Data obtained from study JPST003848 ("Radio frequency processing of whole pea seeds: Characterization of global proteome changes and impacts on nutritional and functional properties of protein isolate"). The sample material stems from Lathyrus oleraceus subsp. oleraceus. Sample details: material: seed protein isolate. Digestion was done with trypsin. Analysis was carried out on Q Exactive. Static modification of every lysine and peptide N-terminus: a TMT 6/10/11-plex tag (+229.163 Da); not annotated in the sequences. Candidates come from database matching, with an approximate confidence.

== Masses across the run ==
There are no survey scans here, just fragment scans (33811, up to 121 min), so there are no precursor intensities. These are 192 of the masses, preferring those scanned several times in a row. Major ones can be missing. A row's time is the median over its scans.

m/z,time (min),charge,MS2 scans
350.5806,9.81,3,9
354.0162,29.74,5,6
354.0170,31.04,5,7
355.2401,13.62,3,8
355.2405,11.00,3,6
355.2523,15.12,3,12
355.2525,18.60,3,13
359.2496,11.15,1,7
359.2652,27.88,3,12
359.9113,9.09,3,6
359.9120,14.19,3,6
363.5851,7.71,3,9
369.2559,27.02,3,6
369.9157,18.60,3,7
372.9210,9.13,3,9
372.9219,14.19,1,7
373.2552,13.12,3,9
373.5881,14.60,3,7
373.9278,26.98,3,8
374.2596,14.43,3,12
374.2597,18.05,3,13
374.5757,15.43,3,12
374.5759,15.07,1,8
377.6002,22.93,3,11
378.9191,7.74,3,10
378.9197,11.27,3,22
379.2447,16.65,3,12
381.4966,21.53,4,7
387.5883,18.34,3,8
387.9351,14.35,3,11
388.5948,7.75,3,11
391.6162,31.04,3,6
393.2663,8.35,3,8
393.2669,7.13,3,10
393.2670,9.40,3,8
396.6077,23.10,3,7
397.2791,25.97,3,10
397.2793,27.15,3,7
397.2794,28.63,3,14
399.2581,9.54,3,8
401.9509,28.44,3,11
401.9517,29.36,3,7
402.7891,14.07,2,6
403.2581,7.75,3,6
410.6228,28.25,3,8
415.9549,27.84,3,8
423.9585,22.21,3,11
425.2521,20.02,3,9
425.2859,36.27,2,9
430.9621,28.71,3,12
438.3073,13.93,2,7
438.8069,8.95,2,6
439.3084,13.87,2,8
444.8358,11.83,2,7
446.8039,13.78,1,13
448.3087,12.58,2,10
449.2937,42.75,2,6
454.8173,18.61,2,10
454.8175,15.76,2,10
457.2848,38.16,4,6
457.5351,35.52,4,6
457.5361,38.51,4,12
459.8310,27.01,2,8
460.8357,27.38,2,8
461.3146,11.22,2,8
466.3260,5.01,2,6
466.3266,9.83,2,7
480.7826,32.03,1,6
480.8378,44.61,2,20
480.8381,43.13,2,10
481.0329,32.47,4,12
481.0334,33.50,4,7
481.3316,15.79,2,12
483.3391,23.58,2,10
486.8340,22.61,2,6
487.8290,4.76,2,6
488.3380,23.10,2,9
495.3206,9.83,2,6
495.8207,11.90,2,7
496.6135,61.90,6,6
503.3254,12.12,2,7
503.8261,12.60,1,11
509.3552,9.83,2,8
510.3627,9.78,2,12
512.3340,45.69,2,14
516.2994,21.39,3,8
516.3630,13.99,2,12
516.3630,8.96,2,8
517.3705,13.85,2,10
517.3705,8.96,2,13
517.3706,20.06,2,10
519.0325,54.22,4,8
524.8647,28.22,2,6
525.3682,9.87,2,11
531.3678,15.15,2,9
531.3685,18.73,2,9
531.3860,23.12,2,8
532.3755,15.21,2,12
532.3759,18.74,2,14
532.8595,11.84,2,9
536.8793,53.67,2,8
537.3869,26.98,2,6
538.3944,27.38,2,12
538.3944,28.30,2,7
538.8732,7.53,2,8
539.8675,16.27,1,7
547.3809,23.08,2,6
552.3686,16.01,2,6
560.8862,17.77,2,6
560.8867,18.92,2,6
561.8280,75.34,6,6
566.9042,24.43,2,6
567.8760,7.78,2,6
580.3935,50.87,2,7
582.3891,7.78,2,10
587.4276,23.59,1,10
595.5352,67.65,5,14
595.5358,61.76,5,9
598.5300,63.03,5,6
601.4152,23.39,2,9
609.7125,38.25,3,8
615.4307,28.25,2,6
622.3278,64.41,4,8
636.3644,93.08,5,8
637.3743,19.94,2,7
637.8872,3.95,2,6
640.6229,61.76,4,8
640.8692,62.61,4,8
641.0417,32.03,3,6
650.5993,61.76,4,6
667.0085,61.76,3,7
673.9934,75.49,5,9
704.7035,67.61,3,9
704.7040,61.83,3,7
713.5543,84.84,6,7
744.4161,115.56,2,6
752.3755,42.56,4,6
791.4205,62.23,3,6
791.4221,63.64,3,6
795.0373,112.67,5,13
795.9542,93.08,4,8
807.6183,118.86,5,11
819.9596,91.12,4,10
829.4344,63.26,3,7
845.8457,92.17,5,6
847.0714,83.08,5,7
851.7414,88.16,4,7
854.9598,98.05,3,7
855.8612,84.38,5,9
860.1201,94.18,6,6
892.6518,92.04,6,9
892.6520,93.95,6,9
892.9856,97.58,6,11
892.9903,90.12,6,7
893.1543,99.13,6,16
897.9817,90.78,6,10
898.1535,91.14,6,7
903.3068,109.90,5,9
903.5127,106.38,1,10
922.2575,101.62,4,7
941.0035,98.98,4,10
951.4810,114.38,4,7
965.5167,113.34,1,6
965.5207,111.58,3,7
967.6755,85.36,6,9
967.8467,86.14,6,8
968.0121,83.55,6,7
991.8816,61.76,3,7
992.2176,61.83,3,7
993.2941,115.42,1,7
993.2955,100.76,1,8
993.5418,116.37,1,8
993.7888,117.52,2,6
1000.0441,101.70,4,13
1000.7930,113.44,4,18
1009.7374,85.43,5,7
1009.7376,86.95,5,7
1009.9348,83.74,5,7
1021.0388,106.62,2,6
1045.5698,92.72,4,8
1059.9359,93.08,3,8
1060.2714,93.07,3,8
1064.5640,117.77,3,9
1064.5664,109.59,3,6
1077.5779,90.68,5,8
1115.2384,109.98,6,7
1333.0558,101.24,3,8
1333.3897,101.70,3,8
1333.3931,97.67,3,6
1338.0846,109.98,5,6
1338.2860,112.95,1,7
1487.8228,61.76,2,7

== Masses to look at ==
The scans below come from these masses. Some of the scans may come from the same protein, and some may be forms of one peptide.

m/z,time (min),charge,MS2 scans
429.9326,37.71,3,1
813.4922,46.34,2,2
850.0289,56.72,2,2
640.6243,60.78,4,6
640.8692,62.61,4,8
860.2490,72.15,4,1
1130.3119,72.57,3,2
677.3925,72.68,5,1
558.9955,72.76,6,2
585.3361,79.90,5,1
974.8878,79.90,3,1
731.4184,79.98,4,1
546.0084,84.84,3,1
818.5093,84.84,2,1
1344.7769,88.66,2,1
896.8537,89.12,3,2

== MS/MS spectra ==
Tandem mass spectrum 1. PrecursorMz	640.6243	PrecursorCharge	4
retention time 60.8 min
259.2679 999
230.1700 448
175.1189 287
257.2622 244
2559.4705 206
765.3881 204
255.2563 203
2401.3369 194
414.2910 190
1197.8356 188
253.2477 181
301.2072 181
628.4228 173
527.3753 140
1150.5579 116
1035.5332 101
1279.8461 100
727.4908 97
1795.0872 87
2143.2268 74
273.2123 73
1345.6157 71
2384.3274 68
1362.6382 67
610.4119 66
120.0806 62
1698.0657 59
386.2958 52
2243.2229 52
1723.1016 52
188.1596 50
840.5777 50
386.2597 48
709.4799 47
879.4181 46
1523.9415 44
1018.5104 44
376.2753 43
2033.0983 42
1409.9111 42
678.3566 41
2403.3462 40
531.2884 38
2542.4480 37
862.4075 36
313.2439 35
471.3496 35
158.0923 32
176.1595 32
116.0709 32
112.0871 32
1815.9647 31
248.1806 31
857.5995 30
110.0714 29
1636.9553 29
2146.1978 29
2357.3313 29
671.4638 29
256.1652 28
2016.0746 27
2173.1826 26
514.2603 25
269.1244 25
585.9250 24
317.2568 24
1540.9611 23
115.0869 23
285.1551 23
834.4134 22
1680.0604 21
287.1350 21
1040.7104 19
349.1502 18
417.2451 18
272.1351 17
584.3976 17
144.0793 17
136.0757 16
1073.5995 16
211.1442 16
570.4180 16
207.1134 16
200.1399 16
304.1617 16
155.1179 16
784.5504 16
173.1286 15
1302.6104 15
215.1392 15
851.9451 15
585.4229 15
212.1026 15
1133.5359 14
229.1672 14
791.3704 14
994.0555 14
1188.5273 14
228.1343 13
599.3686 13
Marked peaks: 175.1189 (y_1 +R); 304.1617 (y_2 +E); 417.2451 (y_3 +L); 531.2884 (y_4 +N); 678.3566 (y_5 +F); 765.3881 (y_6 +S); 1035.5332 (y_8 +RN); 1150.5579 (y_9 +D); 1362.6382 (y_11 +PD); 2033.0983 (y_15); 2146.1978 (y_16 +L); 1073.5995 (y_16²⁺); 301.2072 (b_1 +A); 414.2910 (b_2 +I); 527.3753 (b_3 +L); 628.4228 (b_4 +T); 727.4908 (b_5 +V); 840.5777 (b_6 +L); 1197.8356 (b_7 +K); 1409.9111 (b_9 +PD); 1795.0872 (b_12 +DRN); 2143.2268 (b_15 +SFN); 158.0923 (y_1-NH3); 287.1350 (y_2-NH3); 514.2603 (y_4-NH3); 862.4075 (y_7-NH3); 1018.5104 (y_8-NH3); 1133.5359 (y_9-NH3); 1345.6157 (y_11-NH3); 851.9451 (y_12-NH3²⁺); 1815.9647 (y_13-NH3); 2016.0746 (y_15-NH3); 610.4119 (b_4-H2O); 709.4799 (b_5-H2O); 273.2123 (a_1); 386.2958 (a_2); 2559.4705 (prec); 200.1399 (internal NL-CO); 215.1392 (internal LT); 228.1343 (internal NL); 272.1351 (internal DR); 349.1502 (internal NSF); 471.3496 (internal LK); 570.4180 (internal VLK); 671.4638 (internal TVLK); 112.0871 (Imm-R-NH3); 120.0806 (Imm-F); 230.1700 (intact tag)
Putative IDs:
1) AILTVLKPDDRNSFNLER	0.99
Source protein: Vicilin (P13918)

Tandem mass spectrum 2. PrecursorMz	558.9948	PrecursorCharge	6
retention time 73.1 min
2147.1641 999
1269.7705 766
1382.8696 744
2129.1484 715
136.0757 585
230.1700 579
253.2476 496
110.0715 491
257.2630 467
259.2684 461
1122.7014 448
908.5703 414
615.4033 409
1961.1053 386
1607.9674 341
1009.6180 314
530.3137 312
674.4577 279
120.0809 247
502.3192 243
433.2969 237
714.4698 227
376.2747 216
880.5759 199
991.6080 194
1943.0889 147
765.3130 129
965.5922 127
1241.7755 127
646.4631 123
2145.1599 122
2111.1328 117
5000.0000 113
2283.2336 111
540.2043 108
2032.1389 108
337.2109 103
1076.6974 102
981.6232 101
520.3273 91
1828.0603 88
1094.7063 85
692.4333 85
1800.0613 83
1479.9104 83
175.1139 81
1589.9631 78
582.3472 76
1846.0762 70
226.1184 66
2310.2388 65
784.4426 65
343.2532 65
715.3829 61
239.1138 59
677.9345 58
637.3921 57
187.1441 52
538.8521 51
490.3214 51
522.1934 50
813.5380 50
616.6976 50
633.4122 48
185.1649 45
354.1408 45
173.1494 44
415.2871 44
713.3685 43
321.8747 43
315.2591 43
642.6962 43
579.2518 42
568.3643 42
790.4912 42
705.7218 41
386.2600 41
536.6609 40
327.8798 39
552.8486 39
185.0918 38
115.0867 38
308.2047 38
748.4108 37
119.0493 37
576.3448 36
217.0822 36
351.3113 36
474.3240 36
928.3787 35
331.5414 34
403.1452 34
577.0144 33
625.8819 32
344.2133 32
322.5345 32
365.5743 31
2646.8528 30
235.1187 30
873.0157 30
Marked peaks: none
Putative IDs: unknown

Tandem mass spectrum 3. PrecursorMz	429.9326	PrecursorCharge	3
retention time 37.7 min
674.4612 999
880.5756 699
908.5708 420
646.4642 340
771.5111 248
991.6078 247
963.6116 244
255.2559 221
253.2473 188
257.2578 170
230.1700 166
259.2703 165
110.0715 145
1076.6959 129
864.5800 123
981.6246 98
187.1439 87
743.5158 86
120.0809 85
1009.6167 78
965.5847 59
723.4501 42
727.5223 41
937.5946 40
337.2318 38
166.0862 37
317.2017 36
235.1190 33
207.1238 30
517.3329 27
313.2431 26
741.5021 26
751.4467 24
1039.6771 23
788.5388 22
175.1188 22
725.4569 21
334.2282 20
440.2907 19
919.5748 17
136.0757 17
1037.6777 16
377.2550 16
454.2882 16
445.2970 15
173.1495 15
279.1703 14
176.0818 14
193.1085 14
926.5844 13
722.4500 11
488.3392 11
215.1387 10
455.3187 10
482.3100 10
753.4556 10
Marked peaks: 166.0862 (y_1 +F); 279.1703 (y_2 +I); 317.2017 (b_1 +S); 674.4612 (b_2 +K); 771.5111 (b_3 +P); 908.5708 (b_4 +H); 1009.6167 (b_5 +T); 377.2550 (b_3-H2O²⁺); 991.6078 (b_5-H2O); 646.4642 (a_2); 743.5158 (a_3); 880.5756 (a_4); 981.6246 (a_5); 187.1439 (internal TI-CO); 207.1238 (internal PH-CO); 215.1387 (internal TI); 235.1190 (internal PH); 455.3187 (internal KP); 110.0715 (Imm-H); 120.0809 (Imm-F); 230.1700 (intact tag)
Putative IDs:
1) SKPHTIF	0.50
2) SKPHTLF	0.50
Mass alone cannot separate the I and L versions.
Source protein: Vicilin (P13918)

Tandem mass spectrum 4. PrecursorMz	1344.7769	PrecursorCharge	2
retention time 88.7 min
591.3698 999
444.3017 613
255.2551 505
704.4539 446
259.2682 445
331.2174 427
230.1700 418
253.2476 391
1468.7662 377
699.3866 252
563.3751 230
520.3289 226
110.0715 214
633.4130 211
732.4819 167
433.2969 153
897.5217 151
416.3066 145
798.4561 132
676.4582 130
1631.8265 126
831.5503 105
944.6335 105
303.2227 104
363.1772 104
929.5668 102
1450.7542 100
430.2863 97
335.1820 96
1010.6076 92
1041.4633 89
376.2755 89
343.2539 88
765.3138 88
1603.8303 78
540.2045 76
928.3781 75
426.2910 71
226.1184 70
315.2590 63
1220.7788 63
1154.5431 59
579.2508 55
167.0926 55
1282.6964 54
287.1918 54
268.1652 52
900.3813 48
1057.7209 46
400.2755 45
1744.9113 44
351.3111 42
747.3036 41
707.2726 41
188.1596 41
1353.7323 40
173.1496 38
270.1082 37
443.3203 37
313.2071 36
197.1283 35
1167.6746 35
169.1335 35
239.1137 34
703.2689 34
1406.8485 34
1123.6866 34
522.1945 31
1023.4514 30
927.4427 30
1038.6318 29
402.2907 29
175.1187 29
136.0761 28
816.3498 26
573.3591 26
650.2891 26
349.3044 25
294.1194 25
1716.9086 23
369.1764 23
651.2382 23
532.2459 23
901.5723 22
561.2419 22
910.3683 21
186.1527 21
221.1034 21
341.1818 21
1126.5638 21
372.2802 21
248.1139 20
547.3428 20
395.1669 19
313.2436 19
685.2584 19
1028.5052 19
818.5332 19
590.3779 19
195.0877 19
Marked peaks: 376.2755 (y_1 +K); 433.2969 (y_2 +G); 520.3289 (y_3 +S); 633.4130 (y_4 +L); 732.4819 (y_5 +V); 831.5503 (y_6 +V); 944.6335 (y_7 +L); 1057.7209 (y_8 +I); 1220.7788 (y_9 +Y); 1406.8485 (y_11 +AD); 331.2174 (b_1 +T); 444.3017 (b_2 +I); 591.3698 (b_3 +F); 704.4539 (b_4 +L); 929.5668 (b_6 +PQ); 1167.6746 (b_8 +HT); 1282.6964 (b_9 +D); 1353.7323 (b_10 +A); 1468.7662 (b_11 +D); 1631.8265 (b_12 +Y); 1744.9113 (b_13 +I); 426.2910 (b_2-H2O); 573.3591 (b_3-H2O); 1450.7542 (b_11-H2O); 303.2227 (a_1); 416.3066 (a_2); 563.3751 (a_3); 676.4582 (a_4); 901.5723 (a_6); 1603.8303 (a_12); 1716.9086 (a_13); 221.1034 (internal HT-H2O); 226.1184 (internal PQ); 239.1137 (internal HT); 363.1772 (internal PQH); 579.2508 (internal PQHTD); 650.2891 (internal PQHTDA); 110.0715 (Imm-H); 136.0761 (Imm-Y); 230.1700 (intact tag)
Putative IDs:
1) TIFLPQHTDADYILVVLSGK	0.99
Source protein: Vicilin (P13918)

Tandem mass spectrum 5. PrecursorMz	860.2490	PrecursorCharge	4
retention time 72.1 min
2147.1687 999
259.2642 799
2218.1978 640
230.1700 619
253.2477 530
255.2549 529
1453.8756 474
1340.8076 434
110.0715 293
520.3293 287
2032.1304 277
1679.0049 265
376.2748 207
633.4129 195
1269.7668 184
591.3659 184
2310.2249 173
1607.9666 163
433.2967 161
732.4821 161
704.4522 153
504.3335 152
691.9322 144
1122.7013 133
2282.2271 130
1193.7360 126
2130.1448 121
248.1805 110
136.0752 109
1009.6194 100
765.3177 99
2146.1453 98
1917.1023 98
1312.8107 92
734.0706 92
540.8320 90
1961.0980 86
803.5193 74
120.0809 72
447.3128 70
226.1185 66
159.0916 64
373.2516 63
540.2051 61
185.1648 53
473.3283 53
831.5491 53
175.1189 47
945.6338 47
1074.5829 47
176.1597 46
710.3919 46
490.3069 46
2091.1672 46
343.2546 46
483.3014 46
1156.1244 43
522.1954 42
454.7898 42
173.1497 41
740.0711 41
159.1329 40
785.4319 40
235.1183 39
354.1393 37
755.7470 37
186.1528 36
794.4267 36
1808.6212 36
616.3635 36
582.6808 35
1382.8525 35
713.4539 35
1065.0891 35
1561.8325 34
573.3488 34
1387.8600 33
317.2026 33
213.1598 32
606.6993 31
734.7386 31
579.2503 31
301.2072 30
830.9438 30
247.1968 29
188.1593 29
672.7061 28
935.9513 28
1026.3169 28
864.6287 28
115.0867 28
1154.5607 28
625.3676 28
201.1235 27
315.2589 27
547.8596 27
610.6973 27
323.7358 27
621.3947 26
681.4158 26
Marked peaks: 447.3128 (y_2 +KA); 504.3335 (y_3 +G); 591.3659 (y_4 +S); 704.4522 (y_5 +L); 803.5193 (y_6 +V); 317.2026 (b_1 +S); 454.7898 (b_4²⁺ +KPH); 1009.6194 (b_5 +T); 1122.7013 (b_6 +I); 1269.7668 (b_7 +F); 1382.8525 (b_8 +L); 691.9322 (b_8²⁺); 1607.9666 (b_10 +PQ); 1961.0980 (b_13 +HTD); 2032.1304 (b_14 +A); 2147.1687 (b_15 +D); 2310.2249 (b_16 +Y); 2130.1448 (b_15-NH3); 1065.0891 (b_15-H2O²⁺); 2282.2271 (a_16); 354.1393 (internal HTD); 579.2503 (internal PQHTD); 110.0715 (Imm-H); 120.0809 (Imm-F); 136.0752 (Imm-Y); 230.1700 (intact tag)
Putative IDs:
1) SKPHTIFLPQHTDADYILVVLSGKA	0.99
Source protein: Vicilin (P13918)

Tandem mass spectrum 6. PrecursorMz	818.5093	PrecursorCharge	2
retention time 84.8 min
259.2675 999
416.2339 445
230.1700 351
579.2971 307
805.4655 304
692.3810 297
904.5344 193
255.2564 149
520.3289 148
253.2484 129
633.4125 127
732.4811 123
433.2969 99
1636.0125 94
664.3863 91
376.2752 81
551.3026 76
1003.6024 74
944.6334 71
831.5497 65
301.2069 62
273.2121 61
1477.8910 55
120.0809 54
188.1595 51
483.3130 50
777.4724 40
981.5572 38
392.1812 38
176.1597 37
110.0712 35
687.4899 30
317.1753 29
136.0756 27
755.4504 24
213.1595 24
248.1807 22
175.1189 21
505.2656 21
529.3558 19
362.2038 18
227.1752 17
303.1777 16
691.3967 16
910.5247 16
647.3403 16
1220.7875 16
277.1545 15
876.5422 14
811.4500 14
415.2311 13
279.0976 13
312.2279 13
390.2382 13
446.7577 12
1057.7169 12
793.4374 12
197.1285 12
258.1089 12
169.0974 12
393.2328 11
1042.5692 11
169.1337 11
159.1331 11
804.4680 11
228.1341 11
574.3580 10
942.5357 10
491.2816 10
Against scan 4, the neutral mass is about 1052.54 Da lighter. Shared peaks include that scan's y_2, y_3, y_4, y_5, y_6, y_7, y_8 and y_9. Shifted by that mass: scan 4's b_11 to 416.2339 (b_2 here), b_12 to 579.2971 (b_3 here), b_13 to 692.3810 (b_4 here).
Marked peaks: 376.2752 (y_1 +K); 433.2969 (y_2 +G); 520.3289 (y_3 +S); 633.4125 (y_4 +L); 732.4811 (y_5 +V); 831.5497 (y_6 +V); 944.6334 (y_7 +L); 1057.7169 (y_8 +I); 1220.7875 (y_9 +Y); 301.2069 (b_1 +A); 416.2339 (b_2 +D); 579.2971 (b_3 +Y); 692.3810 (b_4 +I); 805.4655 (b_5 +L); 904.5344 (b_6 +V); 1003.6024 (b_7 +V); 273.2121 (a_1); 551.3026 (a_3); 664.3863 (a_4); 777.4724 (a_5); 876.5422 (a_6); 1636.0125 (prec); 213.1595 (internal LV); 227.1752 (internal IL); 277.1545 (internal YI); 279.0976 (internal DY); 312.2279 (internal LVV); 390.2382 (internal YIL); 392.1812 (internal DYI); 505.2656 (internal DYIL); 136.0756 (Imm-Y); 230.1700 (intact tag)
Putative IDs:
1) ADYILVVLSGK	0.99
Source protein: Vicilin (P13918)

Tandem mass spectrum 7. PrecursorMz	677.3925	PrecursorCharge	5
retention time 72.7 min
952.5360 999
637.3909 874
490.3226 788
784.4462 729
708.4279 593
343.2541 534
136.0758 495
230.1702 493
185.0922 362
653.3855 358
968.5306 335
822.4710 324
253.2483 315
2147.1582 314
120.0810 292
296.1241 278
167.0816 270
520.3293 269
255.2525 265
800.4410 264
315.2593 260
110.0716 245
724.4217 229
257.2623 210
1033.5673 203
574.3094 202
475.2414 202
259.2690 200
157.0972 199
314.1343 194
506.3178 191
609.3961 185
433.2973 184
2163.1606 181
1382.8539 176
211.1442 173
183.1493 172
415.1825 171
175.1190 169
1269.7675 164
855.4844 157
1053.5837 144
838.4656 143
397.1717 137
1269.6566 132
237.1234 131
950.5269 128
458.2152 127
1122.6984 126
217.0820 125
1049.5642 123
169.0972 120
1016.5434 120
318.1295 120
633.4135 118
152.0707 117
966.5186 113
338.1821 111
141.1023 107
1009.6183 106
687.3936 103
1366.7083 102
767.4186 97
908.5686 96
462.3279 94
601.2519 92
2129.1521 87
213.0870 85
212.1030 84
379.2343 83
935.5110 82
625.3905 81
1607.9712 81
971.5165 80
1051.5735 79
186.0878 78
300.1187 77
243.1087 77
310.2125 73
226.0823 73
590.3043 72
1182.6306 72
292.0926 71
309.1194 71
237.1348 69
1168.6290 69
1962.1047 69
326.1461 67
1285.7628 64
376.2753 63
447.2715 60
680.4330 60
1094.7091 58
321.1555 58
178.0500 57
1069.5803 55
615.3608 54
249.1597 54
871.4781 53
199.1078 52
Compared with scan 5, this peptide measures about 55.04 Da lighter. The peaks in common include scan 5's b_5, b_6, b_7, b_8 and b_10.
Marked peaks: 376.2753 (y_1 +K); 433.2973 (y_2 +G); 520.3293 (y_3 +S); 633.4135 (y_4 +L); 871.4781 (y_21³⁺); 908.5686 (b_4); 1009.6183 (b_5 +T); 1122.6984 (b_6 +I); 1269.7675 (b_7 +F); 1382.8539 (b_8 +L); 1607.9712 (b_10 +PQ); 2163.1606 (b_15); 1094.7091 (a_6); 110.0716 (Imm-H); 120.0810 (Imm-F); 136.0758 (Imm-Y); 230.1702 (intact tag)
Putative IDs:
1) SKPHTIFLPQH[+15.9949]TDADYILVVLSGK	0.55
2) SKPHTIFLP[+15.9949]QHTDADYILVVLSGK	0.05
Too few site-determining ions to place the modification firmly.
Source protein: Vicilin (P13918), if the peptide is right

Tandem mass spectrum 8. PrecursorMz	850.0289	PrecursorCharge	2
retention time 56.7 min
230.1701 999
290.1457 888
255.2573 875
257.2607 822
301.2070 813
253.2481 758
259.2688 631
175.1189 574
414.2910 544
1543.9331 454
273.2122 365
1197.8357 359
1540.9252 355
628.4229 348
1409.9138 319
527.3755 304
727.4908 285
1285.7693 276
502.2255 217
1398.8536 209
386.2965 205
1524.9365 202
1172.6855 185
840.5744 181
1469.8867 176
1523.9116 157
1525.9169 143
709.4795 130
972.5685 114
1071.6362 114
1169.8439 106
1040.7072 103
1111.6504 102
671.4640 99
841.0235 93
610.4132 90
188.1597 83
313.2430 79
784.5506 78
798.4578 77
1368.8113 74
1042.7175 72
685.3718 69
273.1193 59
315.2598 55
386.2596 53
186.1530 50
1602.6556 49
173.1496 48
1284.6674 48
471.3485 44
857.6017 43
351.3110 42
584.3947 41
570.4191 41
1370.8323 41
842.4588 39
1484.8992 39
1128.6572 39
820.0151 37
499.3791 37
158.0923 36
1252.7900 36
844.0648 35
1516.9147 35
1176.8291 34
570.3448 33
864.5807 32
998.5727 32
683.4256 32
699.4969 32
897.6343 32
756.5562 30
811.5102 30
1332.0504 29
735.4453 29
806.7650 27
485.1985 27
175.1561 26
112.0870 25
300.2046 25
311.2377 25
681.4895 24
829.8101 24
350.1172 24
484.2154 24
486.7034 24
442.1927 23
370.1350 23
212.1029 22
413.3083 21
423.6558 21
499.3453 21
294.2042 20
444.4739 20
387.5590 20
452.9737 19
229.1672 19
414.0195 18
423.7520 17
Relative to scan 1, the neutral mass is about 860.42 Da lighter. The peaks in common include that scan's b_2, b_3, b_4, b_5, b_6, b_7, b_9 and y_1. Shifted by that mass: that scan's y_11 to 502.2255 (y_4 here), y_15 to 1172.6855 (y_8 here), y_16 to 1285.7693 (y_9 here).
Marked peaks: 175.1189 (y_1 +R); 290.1457 (y_2 +D); 502.2255 (y_4 +PD); 972.5685 (y_6 +LK); 1071.6362 (y_7 +V); 1172.6855 (y_8 +T); 1285.7693 (y_9 +L); 1398.8536 (y_10 +I); 301.2070 (b_1 +A); 414.2910 (b_2 +I); 527.3755 (b_3 +L); 628.4229 (b_4 +T); 727.4908 (b_5 +V); 840.5744 (b_6 +L); 1197.8357 (b_7 +K); 1409.9138 (b_9 +PD); 1524.9365 (b_10 +D); 158.0923 (y_1-NH3); 273.1193 (y_2-NH3); 484.2154 (y_4-H2O); 485.1985 (y_4-NH3); 842.4588 (y_5-NH3); 610.4132 (b_4-H2O); 709.4795 (b_5-H2O); 273.2122 (a_1); 386.2965 (a_2); 499.3791 (a_3); 699.4969 (a_5); 1169.8439 (a_7); 841.0235 (prec-H2O²⁺); 471.3485 (internal LK); 570.3448 (internal KPD); 570.4191 (internal VLK); 671.4640 (internal TVLK); 683.4256 (internal LKPD); 685.3718 (internal KPDD); 112.0870 (Imm-R-NH3); 230.1701 (intact tag)
Putative IDs:
1) AILTVLKPDDR	0.99
Source protein: Vicilin (P13918)

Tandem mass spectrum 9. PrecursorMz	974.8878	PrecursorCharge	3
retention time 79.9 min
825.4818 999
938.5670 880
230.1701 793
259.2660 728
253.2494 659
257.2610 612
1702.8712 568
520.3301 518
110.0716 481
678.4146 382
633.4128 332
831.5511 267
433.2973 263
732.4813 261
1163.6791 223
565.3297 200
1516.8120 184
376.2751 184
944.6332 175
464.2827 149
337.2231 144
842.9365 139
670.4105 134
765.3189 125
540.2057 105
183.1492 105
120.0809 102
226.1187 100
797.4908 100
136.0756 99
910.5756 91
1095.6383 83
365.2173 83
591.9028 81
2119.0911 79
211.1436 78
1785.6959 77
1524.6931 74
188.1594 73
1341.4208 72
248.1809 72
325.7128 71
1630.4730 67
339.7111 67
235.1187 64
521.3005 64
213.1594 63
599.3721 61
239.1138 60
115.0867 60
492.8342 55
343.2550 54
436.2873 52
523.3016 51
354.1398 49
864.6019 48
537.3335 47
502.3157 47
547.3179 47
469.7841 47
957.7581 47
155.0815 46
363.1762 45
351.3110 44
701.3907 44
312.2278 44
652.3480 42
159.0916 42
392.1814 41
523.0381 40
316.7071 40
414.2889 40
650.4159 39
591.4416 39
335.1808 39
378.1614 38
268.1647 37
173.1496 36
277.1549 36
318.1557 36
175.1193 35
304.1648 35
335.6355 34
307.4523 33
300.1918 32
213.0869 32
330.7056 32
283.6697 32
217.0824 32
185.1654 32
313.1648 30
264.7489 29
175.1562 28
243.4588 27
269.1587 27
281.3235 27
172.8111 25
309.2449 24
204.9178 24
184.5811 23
Against scan 4, the neutral mass is about 234.10 Da heavier. Shared peaks include scan 4's y_1, y_2, y_3, y_4, y_5, y_6 and y_7. Moved by the same mass: scan 4's b_1 to 565.3297 (b_3 here), b_2 to 678.4146 (b_4 here), b_3 to 825.4818 (b_5 here), b_4 to 938.5670 (b_6 here), b_6 to 1163.6791 (b_8 here).
Marked peaks: 376.2751 (y_1 +K); 433.2973 (y_2 +G); 520.3301 (y_3 +S); 633.4128 (y_4 +L); 732.4813 (y_5 +V); 831.5511 (y_6 +V); 944.6332 (y_7 +L); 464.2827 (b_2 +PH); 565.3297 (b_3 +T); 678.4146 (b_4 +I); 339.7111 (b_4²⁺); 825.4818 (b_5 +F); 938.5670 (b_6 +L); 469.7841 (b_6²⁺); 1163.6791 (b_8 +PQ); 701.3907 (b_10²⁺ +HT); 1516.8120 (b_11 +D); 1702.8712 (b_13 +AD); 502.3157 (y_3-H2O); 547.3179 (b_3-H2O); 330.7056 (b_4-H2O²⁺); 842.9365 (b_13-H2O²⁺); 436.2873 (a_2); 537.3335 (a_3); 650.4159 (a_4); 797.4908 (a_5); 910.5756 (a_6); 183.1492 (internal LP-CO); 185.1654 (internal LV-CO); 211.1436 (internal LP); 213.1594 (internal LV); 217.0824 (internal TD); 226.1187 (internal PQ); 239.1138 (internal HT); 277.1549 (internal YI); 300.1918 (internal VLS); 312.2278 (internal LVV); 354.1398 (internal HTD); 363.1762 (internal PQH); 392.1814 (internal DYI); 110.0716 (Imm-H); 120.0809 (Imm-F); 136.0756 (Imm-Y); 230.1701 (intact tag)
Putative IDs:
1) PHTIFLPQHTDADYILVVLSGK	0.99
Source protein: Vicilin (P13918)

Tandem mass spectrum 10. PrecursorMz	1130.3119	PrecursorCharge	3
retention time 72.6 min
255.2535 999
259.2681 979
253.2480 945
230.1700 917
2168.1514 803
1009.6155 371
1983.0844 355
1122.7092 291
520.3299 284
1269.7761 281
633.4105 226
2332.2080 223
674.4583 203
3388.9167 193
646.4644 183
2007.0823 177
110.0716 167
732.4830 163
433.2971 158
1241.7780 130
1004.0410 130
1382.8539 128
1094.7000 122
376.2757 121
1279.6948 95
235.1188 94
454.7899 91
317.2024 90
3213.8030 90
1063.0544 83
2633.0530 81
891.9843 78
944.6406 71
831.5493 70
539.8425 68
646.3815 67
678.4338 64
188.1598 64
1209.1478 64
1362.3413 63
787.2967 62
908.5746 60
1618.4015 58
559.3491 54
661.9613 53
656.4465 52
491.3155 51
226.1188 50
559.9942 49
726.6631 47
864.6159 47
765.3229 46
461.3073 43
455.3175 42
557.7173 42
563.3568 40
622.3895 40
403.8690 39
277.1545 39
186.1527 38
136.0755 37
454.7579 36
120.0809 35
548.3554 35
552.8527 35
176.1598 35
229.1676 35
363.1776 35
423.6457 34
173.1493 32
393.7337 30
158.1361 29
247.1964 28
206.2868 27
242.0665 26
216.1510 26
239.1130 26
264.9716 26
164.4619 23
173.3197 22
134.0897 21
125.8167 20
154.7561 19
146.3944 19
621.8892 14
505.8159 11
Against scan 5, the neutral mass is about 49.05 Da lighter. The peaks in common include that scan's b_1, b_4²⁺, b_5, b_6, b_7 and b_8. Shifted by that mass: scan 5's b_14 to 1983.0844 (b_13 here).
Marked peaks: 376.2757 (y_1 +K); 433.2971 (y_2 +G); 520.3299 (y_3 +S); 633.4105 (y_4 +L); 732.4830 (y_5 +V); 831.5493 (y_6 +V); 944.6406 (y_7 +L); 2007.0823 (y_16); 1004.0410 (y_16²⁺); 317.2024 (b_1 +S); 674.4583 (b_2 +K); 908.5746 (b_4 +PH); 454.7899 (b_4²⁺); 1009.6155 (b_5 +T); 1122.7092 (b_6 +I); 1269.7761 (b_7 +F); 1382.8539 (b_8 +L); 1983.0844 (b_13); 2332.2080 (b_16 +ADY); 1279.6948 (b_18²⁺ +IL); 656.4465 (b_2-H2O); 552.8527 (b_6-H2O²⁺); 646.4644 (a_2); 1241.7780 (a_7); 3388.9167 (prec); 363.1776 (internal PQH); 110.0716 (Imm-H); 120.0809 (Imm-F); 136.0755 (Imm-Y); 230.1700 (intact tag)
Putative IDs:
1) SKPHTIFLPQHTDADYILVVLSGK with a sodium ion in place of a proton (+21.982 Da); the site is not settled	0.90
Source protein: Vicilin (P13918)

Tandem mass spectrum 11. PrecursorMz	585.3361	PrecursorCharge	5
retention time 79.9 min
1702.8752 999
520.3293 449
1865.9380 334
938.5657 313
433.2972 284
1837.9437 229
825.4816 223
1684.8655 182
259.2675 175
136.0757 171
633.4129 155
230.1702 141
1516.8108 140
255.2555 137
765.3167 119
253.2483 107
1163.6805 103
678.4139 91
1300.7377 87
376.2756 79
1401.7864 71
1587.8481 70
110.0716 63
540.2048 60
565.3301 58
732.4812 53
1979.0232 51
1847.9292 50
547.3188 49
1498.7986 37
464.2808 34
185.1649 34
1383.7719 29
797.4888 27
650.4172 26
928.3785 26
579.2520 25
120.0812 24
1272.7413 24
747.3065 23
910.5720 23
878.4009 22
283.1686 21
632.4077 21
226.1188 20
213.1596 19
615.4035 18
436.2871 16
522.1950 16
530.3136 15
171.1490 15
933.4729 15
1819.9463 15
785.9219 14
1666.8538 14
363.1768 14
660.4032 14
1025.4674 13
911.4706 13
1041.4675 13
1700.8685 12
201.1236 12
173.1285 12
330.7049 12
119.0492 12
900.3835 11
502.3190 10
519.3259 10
Same neutral mass as scan 9, in a different charge state and at about the same time. Recurring here: scan 9's b_8, b_11, b_13, y_1, y_2, y_3, y_4 and y_5.
Marked peaks: 376.2756 (y_1 +K); 433.2972 (y_2 +G); 520.3293 (y_3 +S); 633.4129 (y_4 +L); 732.4812 (y_5 +V); 464.2808 (b_2 +PH); 565.3301 (b_3 +T); 283.1686 (b_3²⁺); 678.4139 (b_4 +I); 825.4816 (b_5 +F); 938.5657 (b_6 +L); 1163.6805 (b_8 +PQ); 1300.7377 (b_9 +H); 1401.7864 (b_10 +T); 1516.8108 (b_11 +D); 1587.8481 (b_12 +A); 1702.8752 (b_13 +D); 1865.9380 (b_14 +Y); 933.4729 (b_14²⁺); 1979.0232 (b_15 +I); 502.3190 (y_3-H2O); 615.4035 (y_4-H2O); 547.3188 (b_3-H2O); 660.4032 (b_4-H2O); 330.7049 (b_4-H2O²⁺); 1383.7719 (b_10-H2O); 1498.7986 (b_11-H2O); 785.9219 (b_12-NH3²⁺); 1684.8655 (b_13-H2O); 1847.9292 (b_14-H2O); 436.2871 (a_2); 650.4172 (a_4); 797.4888 (a_5); 910.5720 (a_6); 1272.7413 (a_9); 1837.9437 (a_14); 173.1285 (internal LS-CO); 185.1649 (internal LV-CO); 201.1236 (internal LS); 213.1596 (internal LV); 226.1188 (internal PQ); 363.1768 (internal PQH); 579.2520 (internal PQHTD); 110.0716 (Imm-H); 120.0812 (Imm-F); 136.0757 (Imm-Y); 230.1702 (intact tag)
Putative IDs:
1) PHTIFLPQHTDADYILVVLSGK	0.98
Source protein: Vicilin (P13918)

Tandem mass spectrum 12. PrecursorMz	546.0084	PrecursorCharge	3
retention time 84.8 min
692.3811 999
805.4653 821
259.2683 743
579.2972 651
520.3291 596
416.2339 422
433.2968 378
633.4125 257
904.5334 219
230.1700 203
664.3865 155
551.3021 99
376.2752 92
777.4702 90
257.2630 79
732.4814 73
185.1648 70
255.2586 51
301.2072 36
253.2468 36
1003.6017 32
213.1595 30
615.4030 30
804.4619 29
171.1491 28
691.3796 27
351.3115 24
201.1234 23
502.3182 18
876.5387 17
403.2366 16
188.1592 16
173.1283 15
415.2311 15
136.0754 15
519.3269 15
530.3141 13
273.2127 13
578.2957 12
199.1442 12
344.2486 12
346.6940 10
Same neutral mass as scan 6, at another charge and at about the same time. Shared peaks include that scan's b_5, b_6, b_7, y_1, y_2, y_3, y_4 and y_5.
Marked peaks: 376.2752 (y_1 +K); 433.2968 (y_2 +G); 520.3291 (y_3 +S); 633.4125 (y_4 +L); 732.4814 (y_5 +V); 301.2072 (b_1 +A); 416.2339 (b_2 +D); 579.2972 (b_3 +Y); 692.3811 (b_4 +I); 805.4653 (b_5 +L); 904.5334 (b_6 +V); 1003.6017 (b_7 +V); 502.3182 (y_3-H2O); 615.4030 (y_4-H2O); 273.2127 (a_1); 551.3021 (a_3); 664.3865 (a_4); 777.4702 (a_5); 876.5387 (a_6); 171.1491 (internal VV-CO); 173.1283 (internal LS-CO); 185.1648 (internal LV-CO); 199.1442 (internal VV); 201.1234 (internal LS); 213.1595 (internal LV); 136.0754 (Imm-Y); 230.1700 (intact tag)
Putative IDs:
1) ADYILVVLSGK	0.99
Source protein: Vicilin (P13918)

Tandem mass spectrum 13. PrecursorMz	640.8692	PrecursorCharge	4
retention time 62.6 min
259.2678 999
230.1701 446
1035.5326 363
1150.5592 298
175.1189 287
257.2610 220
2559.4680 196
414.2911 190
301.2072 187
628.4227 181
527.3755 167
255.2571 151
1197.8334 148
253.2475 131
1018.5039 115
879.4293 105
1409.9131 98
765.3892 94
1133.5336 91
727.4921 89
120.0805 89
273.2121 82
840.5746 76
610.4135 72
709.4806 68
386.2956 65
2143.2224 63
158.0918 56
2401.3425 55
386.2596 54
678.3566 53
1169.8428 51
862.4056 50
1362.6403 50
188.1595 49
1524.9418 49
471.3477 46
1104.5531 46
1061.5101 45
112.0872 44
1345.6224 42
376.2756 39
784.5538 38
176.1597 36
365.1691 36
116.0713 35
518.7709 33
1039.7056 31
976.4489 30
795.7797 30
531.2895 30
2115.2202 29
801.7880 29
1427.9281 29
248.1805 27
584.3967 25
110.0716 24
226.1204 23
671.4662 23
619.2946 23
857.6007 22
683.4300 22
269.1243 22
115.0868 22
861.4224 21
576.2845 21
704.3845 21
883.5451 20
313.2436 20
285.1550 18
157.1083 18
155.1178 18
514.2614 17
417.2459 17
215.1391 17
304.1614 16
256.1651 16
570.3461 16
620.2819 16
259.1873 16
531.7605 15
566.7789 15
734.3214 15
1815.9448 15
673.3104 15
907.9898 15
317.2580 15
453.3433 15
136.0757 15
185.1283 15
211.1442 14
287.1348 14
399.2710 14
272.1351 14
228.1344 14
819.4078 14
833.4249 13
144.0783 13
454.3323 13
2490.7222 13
Marked peaks: 175.1189 (y_1 +R); 304.1614 (y_2 +E); 417.2459 (y_3 +L); 531.2895 (y_4 +N); 678.3566 (y_5 +F); 765.3892 (y_6 +S); 879.4293 (y_7 +N); 1035.5326 (y_8 +R); 1150.5592 (y_9 +D); 1362.6403 (y_11 +PD); 301.2072 (b_1 +A); 414.2911 (b_2 +I); 527.3755 (b_3 +L); 628.4227 (b_4 +T); 727.4921 (b_5 +V); 840.5746 (b_6 +L); 1197.8334 (b_7 +K); 1409.9131 (b_9 +PD); 1524.9418 (b_10 +D); 2143.2224 (b_15); 157.1083 (y_1-H2O); 158.0918 (y_1-NH3); 287.1348 (y_2-NH3); 514.2614 (y_4-NH3); 861.4224 (y_7-H2O); 862.4056 (y_7-NH3); 1018.5039 (y_8-NH3); 1133.5336 (y_9-NH3); 566.7789 (y_9-H2O²⁺); 1345.6224 (y_11-NH3); 673.3104 (y_11-NH3²⁺); 1815.9448 (y_13-NH3); 907.9898 (y_13-H2O²⁺); 610.4135 (b_4-H2O); 709.4806 (b_5-H2O); 273.2121 (a_1); 386.2956 (a_2); 1169.8428 (a_7); 2115.2202 (a_15); 2559.4680 (prec); 215.1391 (internal LT); 228.1344 (internal NL); 272.1351 (internal DR); 471.3477 (internal LK); 570.3461 (internal KPD); 671.4662 (internal TVLK); 683.4300 (internal LKPD); 112.0872 (Imm-R-NH3); 120.0805 (Imm-F); 230.1701 (intact tag)
Putative IDs:
1) AILTVLKPDDRNSFNLER isolated at M+1	0.90
Source protein: Vicilin (P13918)

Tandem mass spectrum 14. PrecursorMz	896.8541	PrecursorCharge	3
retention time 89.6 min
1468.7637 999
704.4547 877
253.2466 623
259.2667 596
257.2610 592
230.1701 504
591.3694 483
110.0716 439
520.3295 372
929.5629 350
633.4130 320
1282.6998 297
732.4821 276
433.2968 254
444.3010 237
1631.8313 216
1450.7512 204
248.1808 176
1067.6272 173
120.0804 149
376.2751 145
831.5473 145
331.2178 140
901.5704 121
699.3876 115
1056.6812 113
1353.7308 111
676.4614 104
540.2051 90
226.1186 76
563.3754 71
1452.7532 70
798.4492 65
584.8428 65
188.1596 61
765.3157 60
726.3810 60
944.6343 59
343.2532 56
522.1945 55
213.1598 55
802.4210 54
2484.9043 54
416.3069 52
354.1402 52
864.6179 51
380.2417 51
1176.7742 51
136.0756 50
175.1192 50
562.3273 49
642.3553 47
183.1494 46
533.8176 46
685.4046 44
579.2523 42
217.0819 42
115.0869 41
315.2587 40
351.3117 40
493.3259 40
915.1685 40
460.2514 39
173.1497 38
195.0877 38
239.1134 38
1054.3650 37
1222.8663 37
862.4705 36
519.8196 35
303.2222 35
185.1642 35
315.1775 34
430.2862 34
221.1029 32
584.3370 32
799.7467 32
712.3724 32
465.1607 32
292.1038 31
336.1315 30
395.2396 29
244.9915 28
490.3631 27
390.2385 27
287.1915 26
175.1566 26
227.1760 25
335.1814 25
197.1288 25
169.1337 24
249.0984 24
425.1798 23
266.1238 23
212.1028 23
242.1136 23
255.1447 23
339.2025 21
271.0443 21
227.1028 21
Same neutral mass as scan 4, in a different charge state. The peaks in common include that scan's b_12, y_1, y_2, y_3, y_4, y_5, y_6 and y_7.
Marked peaks: 376.2751 (y_1 +K); 433.2968 (y_2 +G); 520.3295 (y_3 +S); 633.4130 (y_4 +L); 732.4821 (y_5 +V); 831.5473 (y_6 +V); 944.6343 (y_7 +L); 331.2178 (b_1 +T); 444.3010 (b_2 +I); 591.3694 (b_3 +F); 704.4547 (b_4 +L); 929.5629 (b_6 +PQ); 533.8176 (b_7²⁺ +H); 584.3370 (b_8²⁺ +T); 1282.6998 (b_9 +D); 1353.7308 (b_10 +A); 1468.7637 (b_11 +D); 1631.8313 (b_12 +Y); 1450.7512 (b_11-H2O); 303.2222 (a_1); 416.3069 (a_2); 563.3754 (a_3); 676.4614 (a_4); 901.5704 (a_6); 185.1642 (internal LV-CO); 213.1598 (internal LV); 217.0819 (internal TD); 221.1029 (internal HT-H2O); 226.1186 (internal PQ); 227.1760 (internal IL); 239.1134 (internal HT); 266.1238 (internal QH); 336.1315 (internal HTD-H2O); 339.2025 (internal LPQ); 354.1402 (internal HTD); 390.2385 (internal YIL); 425.1798 (internal HTDA); 465.1607 (internal DADY); 579.2523 (internal PQHTD); 110.0716 (Imm-H); 120.0804 (Imm-F); 136.0756 (Imm-Y); 230.1701 (intact tag)
Putative IDs:
1) TIFLPQHTDADYILVVLSGK	0.99
Source protein: Vicilin (P13918)

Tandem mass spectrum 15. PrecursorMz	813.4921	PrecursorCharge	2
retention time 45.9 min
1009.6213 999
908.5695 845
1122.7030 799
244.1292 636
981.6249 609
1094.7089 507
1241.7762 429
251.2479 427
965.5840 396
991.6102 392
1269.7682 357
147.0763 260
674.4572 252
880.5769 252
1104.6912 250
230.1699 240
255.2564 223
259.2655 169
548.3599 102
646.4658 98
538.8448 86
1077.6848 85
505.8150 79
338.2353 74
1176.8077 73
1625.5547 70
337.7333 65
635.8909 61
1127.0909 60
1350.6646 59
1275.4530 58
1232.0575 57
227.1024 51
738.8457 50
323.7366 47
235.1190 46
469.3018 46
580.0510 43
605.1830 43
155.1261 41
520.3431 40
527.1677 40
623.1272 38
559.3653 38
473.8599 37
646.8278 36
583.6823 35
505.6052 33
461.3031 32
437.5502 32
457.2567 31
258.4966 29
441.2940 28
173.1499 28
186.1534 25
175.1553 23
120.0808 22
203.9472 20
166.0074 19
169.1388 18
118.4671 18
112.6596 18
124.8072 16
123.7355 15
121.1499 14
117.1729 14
Marked peaks: 147.0763 (y_1 +Q); 244.1292 (y_2 +P); 674.4572 (b_2 +SK); 908.5695 (b_4 +PH); 1009.6213 (b_5 +T); 1122.7030 (b_6 +I); 1269.7682 (b_7 +F); 227.1024 (y_2-NH3); 991.6102 (b_5-H2O); 1104.6912 (b_6-H2O); 646.4658 (a_2); 880.5769 (a_4); 981.6249 (a_5); 1094.7089 (a_6); 1241.7762 (a_7); 235.1190 (internal PH); 120.0808 (Imm-F); 230.1699 (intact tag)
Putative IDs:
1) SKPHTIFLPQ	0.50
2) SKPHTLFLPQ	0.50
Mass alone cannot separate the I and L versions.
Source protein: Vicilin (P13918)

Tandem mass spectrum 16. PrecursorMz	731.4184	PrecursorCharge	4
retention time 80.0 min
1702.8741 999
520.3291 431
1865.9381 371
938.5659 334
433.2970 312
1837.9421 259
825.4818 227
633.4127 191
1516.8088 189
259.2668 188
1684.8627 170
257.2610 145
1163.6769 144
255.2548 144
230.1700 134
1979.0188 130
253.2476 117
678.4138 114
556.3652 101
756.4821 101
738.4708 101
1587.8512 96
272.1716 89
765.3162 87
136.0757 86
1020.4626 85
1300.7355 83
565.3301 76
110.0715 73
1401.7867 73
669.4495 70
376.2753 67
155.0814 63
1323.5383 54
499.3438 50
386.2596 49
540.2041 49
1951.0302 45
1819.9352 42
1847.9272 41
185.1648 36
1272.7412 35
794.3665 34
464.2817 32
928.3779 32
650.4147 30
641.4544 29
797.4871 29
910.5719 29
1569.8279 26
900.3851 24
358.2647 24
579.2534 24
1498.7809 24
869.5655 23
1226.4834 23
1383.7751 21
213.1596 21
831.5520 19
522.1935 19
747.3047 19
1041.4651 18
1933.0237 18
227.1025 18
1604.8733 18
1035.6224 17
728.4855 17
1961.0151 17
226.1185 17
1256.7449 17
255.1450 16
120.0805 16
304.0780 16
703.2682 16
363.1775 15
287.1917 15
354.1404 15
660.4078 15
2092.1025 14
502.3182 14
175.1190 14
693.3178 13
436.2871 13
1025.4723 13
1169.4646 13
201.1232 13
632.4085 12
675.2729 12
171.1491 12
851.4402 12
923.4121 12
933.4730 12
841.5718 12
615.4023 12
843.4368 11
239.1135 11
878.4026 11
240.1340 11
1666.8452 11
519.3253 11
The same neutral mass as scan 11, in a different charge state and at about the same time. The peaks in common include that scan's b_13, b_14, b_14²⁺, b_15, y_1, y_2, y_3 and y_4.
Marked peaks: 376.2753 (y_1 +K); 433.2970 (y_2 +G); 520.3291 (y_3 +S); 633.4127 (y_4 +L); 831.5520 (y_6 +VV); 464.2817 (b_2 +PH); 565.3301 (b_3 +T); 678.4138 (b_4 +I); 825.4818 (b_5 +F); 938.5659 (b_6 +L); 1035.6224 (b_7 +P); 1163.6769 (b_8 +Q); 1300.7355 (b_9 +H); 1401.7867 (b_10 +T); 1516.8088 (b_11 +D); 1587.8512 (b_12 +A); 1702.8741 (b_13 +D); 1865.9381 (b_14 +Y); 933.4730 (b_14²⁺); 1979.0188 (b_15 +I); 2092.1025 (b_16 +L); 358.2647 (y_1-H2O); 502.3182 (y_3-H2O); 615.4023 (y_4-H2O); 660.4078 (b_4-H2O); 1383.7751 (b_10-H2O); 1569.8279 (b_12-H2O); 1684.8627 (b_13-H2O); 1847.9272 (b_14-H2O); 1961.0151 (b_15-H2O); 436.2871 (a_2); 650.4147 (a_4); 797.4871 (a_5); 910.5719 (a_6); 1272.7412 (a_9); 1837.9421 (a_14); 1951.0302 (a_15); 185.1648 (internal LV-CO); 201.1232 (internal LS); 213.1596 (internal LV); 226.1185 (internal PQ); 239.1135 (internal HT); 354.1404 (internal HTD); 363.1775 (internal PQH); 579.2534 (internal PQHTD); 110.0715 (Imm-H); 120.0805 (Imm-F); 136.0757 (Imm-Y); 230.1700 (intact tag)
Putative IDs:
1) PHTIFLPQHTDADYILVVLSGK	0.99
Source protein: Vicilin (P13918)

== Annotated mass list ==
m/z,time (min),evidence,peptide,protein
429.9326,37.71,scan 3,SKPHTIF (I or L uncertain),Vicilin (P13918)
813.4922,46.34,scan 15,SKPHTIFLPQ (I or L uncertain),Vicilin (P13918)
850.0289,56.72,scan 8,AILTVLKPDDR,Vicilin (P13918)
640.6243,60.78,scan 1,AILTVLKPDDRNSFNLER,Vicilin (P13918)
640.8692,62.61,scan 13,AILTVLKPDDRNSFNLER isolated at M+1,Vicilin (P13918)
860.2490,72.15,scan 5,SKPHTIFLPQHTDADYILVVLSGKA,Vicilin (P13918)
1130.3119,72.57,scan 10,SKPHTIFLPQHTDADYILVVLSGK + a sodium ion in place of a proton (+21.982 Da) (site open),Vicilin (P13918)
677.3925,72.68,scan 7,SKPHTIFLPQH[+15.9949]TDADYILVVLSGK (uncertain),"Vicilin (P13918), if the peptide is right"
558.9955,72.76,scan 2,unknown,-
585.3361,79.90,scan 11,PHTIFLPQHTDADYILVVLSGK,Vicilin (P13918)
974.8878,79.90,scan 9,PHTIFLPQHTDADYILVVLSGK,Vicilin (P13918)
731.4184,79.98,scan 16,PHTIFLPQHTDADYILVVLSGK,Vicilin (P13918)
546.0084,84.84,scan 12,ADYILVVLSGK,Vicilin (P13918)
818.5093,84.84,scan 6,ADYILVVLSGK,Vicilin (P13918)
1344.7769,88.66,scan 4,TIFLPQHTDADYILVVLSGK,Vicilin (P13918)
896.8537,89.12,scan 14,TIFLPQHTDADYILVVLSGK,Vicilin (P13918)

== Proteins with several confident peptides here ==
- Scans 1, 3, 4, 5, 6, 8, 9, 10, 11, 12, 13, 14, 15 and 16: 9 peptides of Vicilin (P13918). These scans cover residues 80-121 of its 459 residues. Scan 7 may belong here too.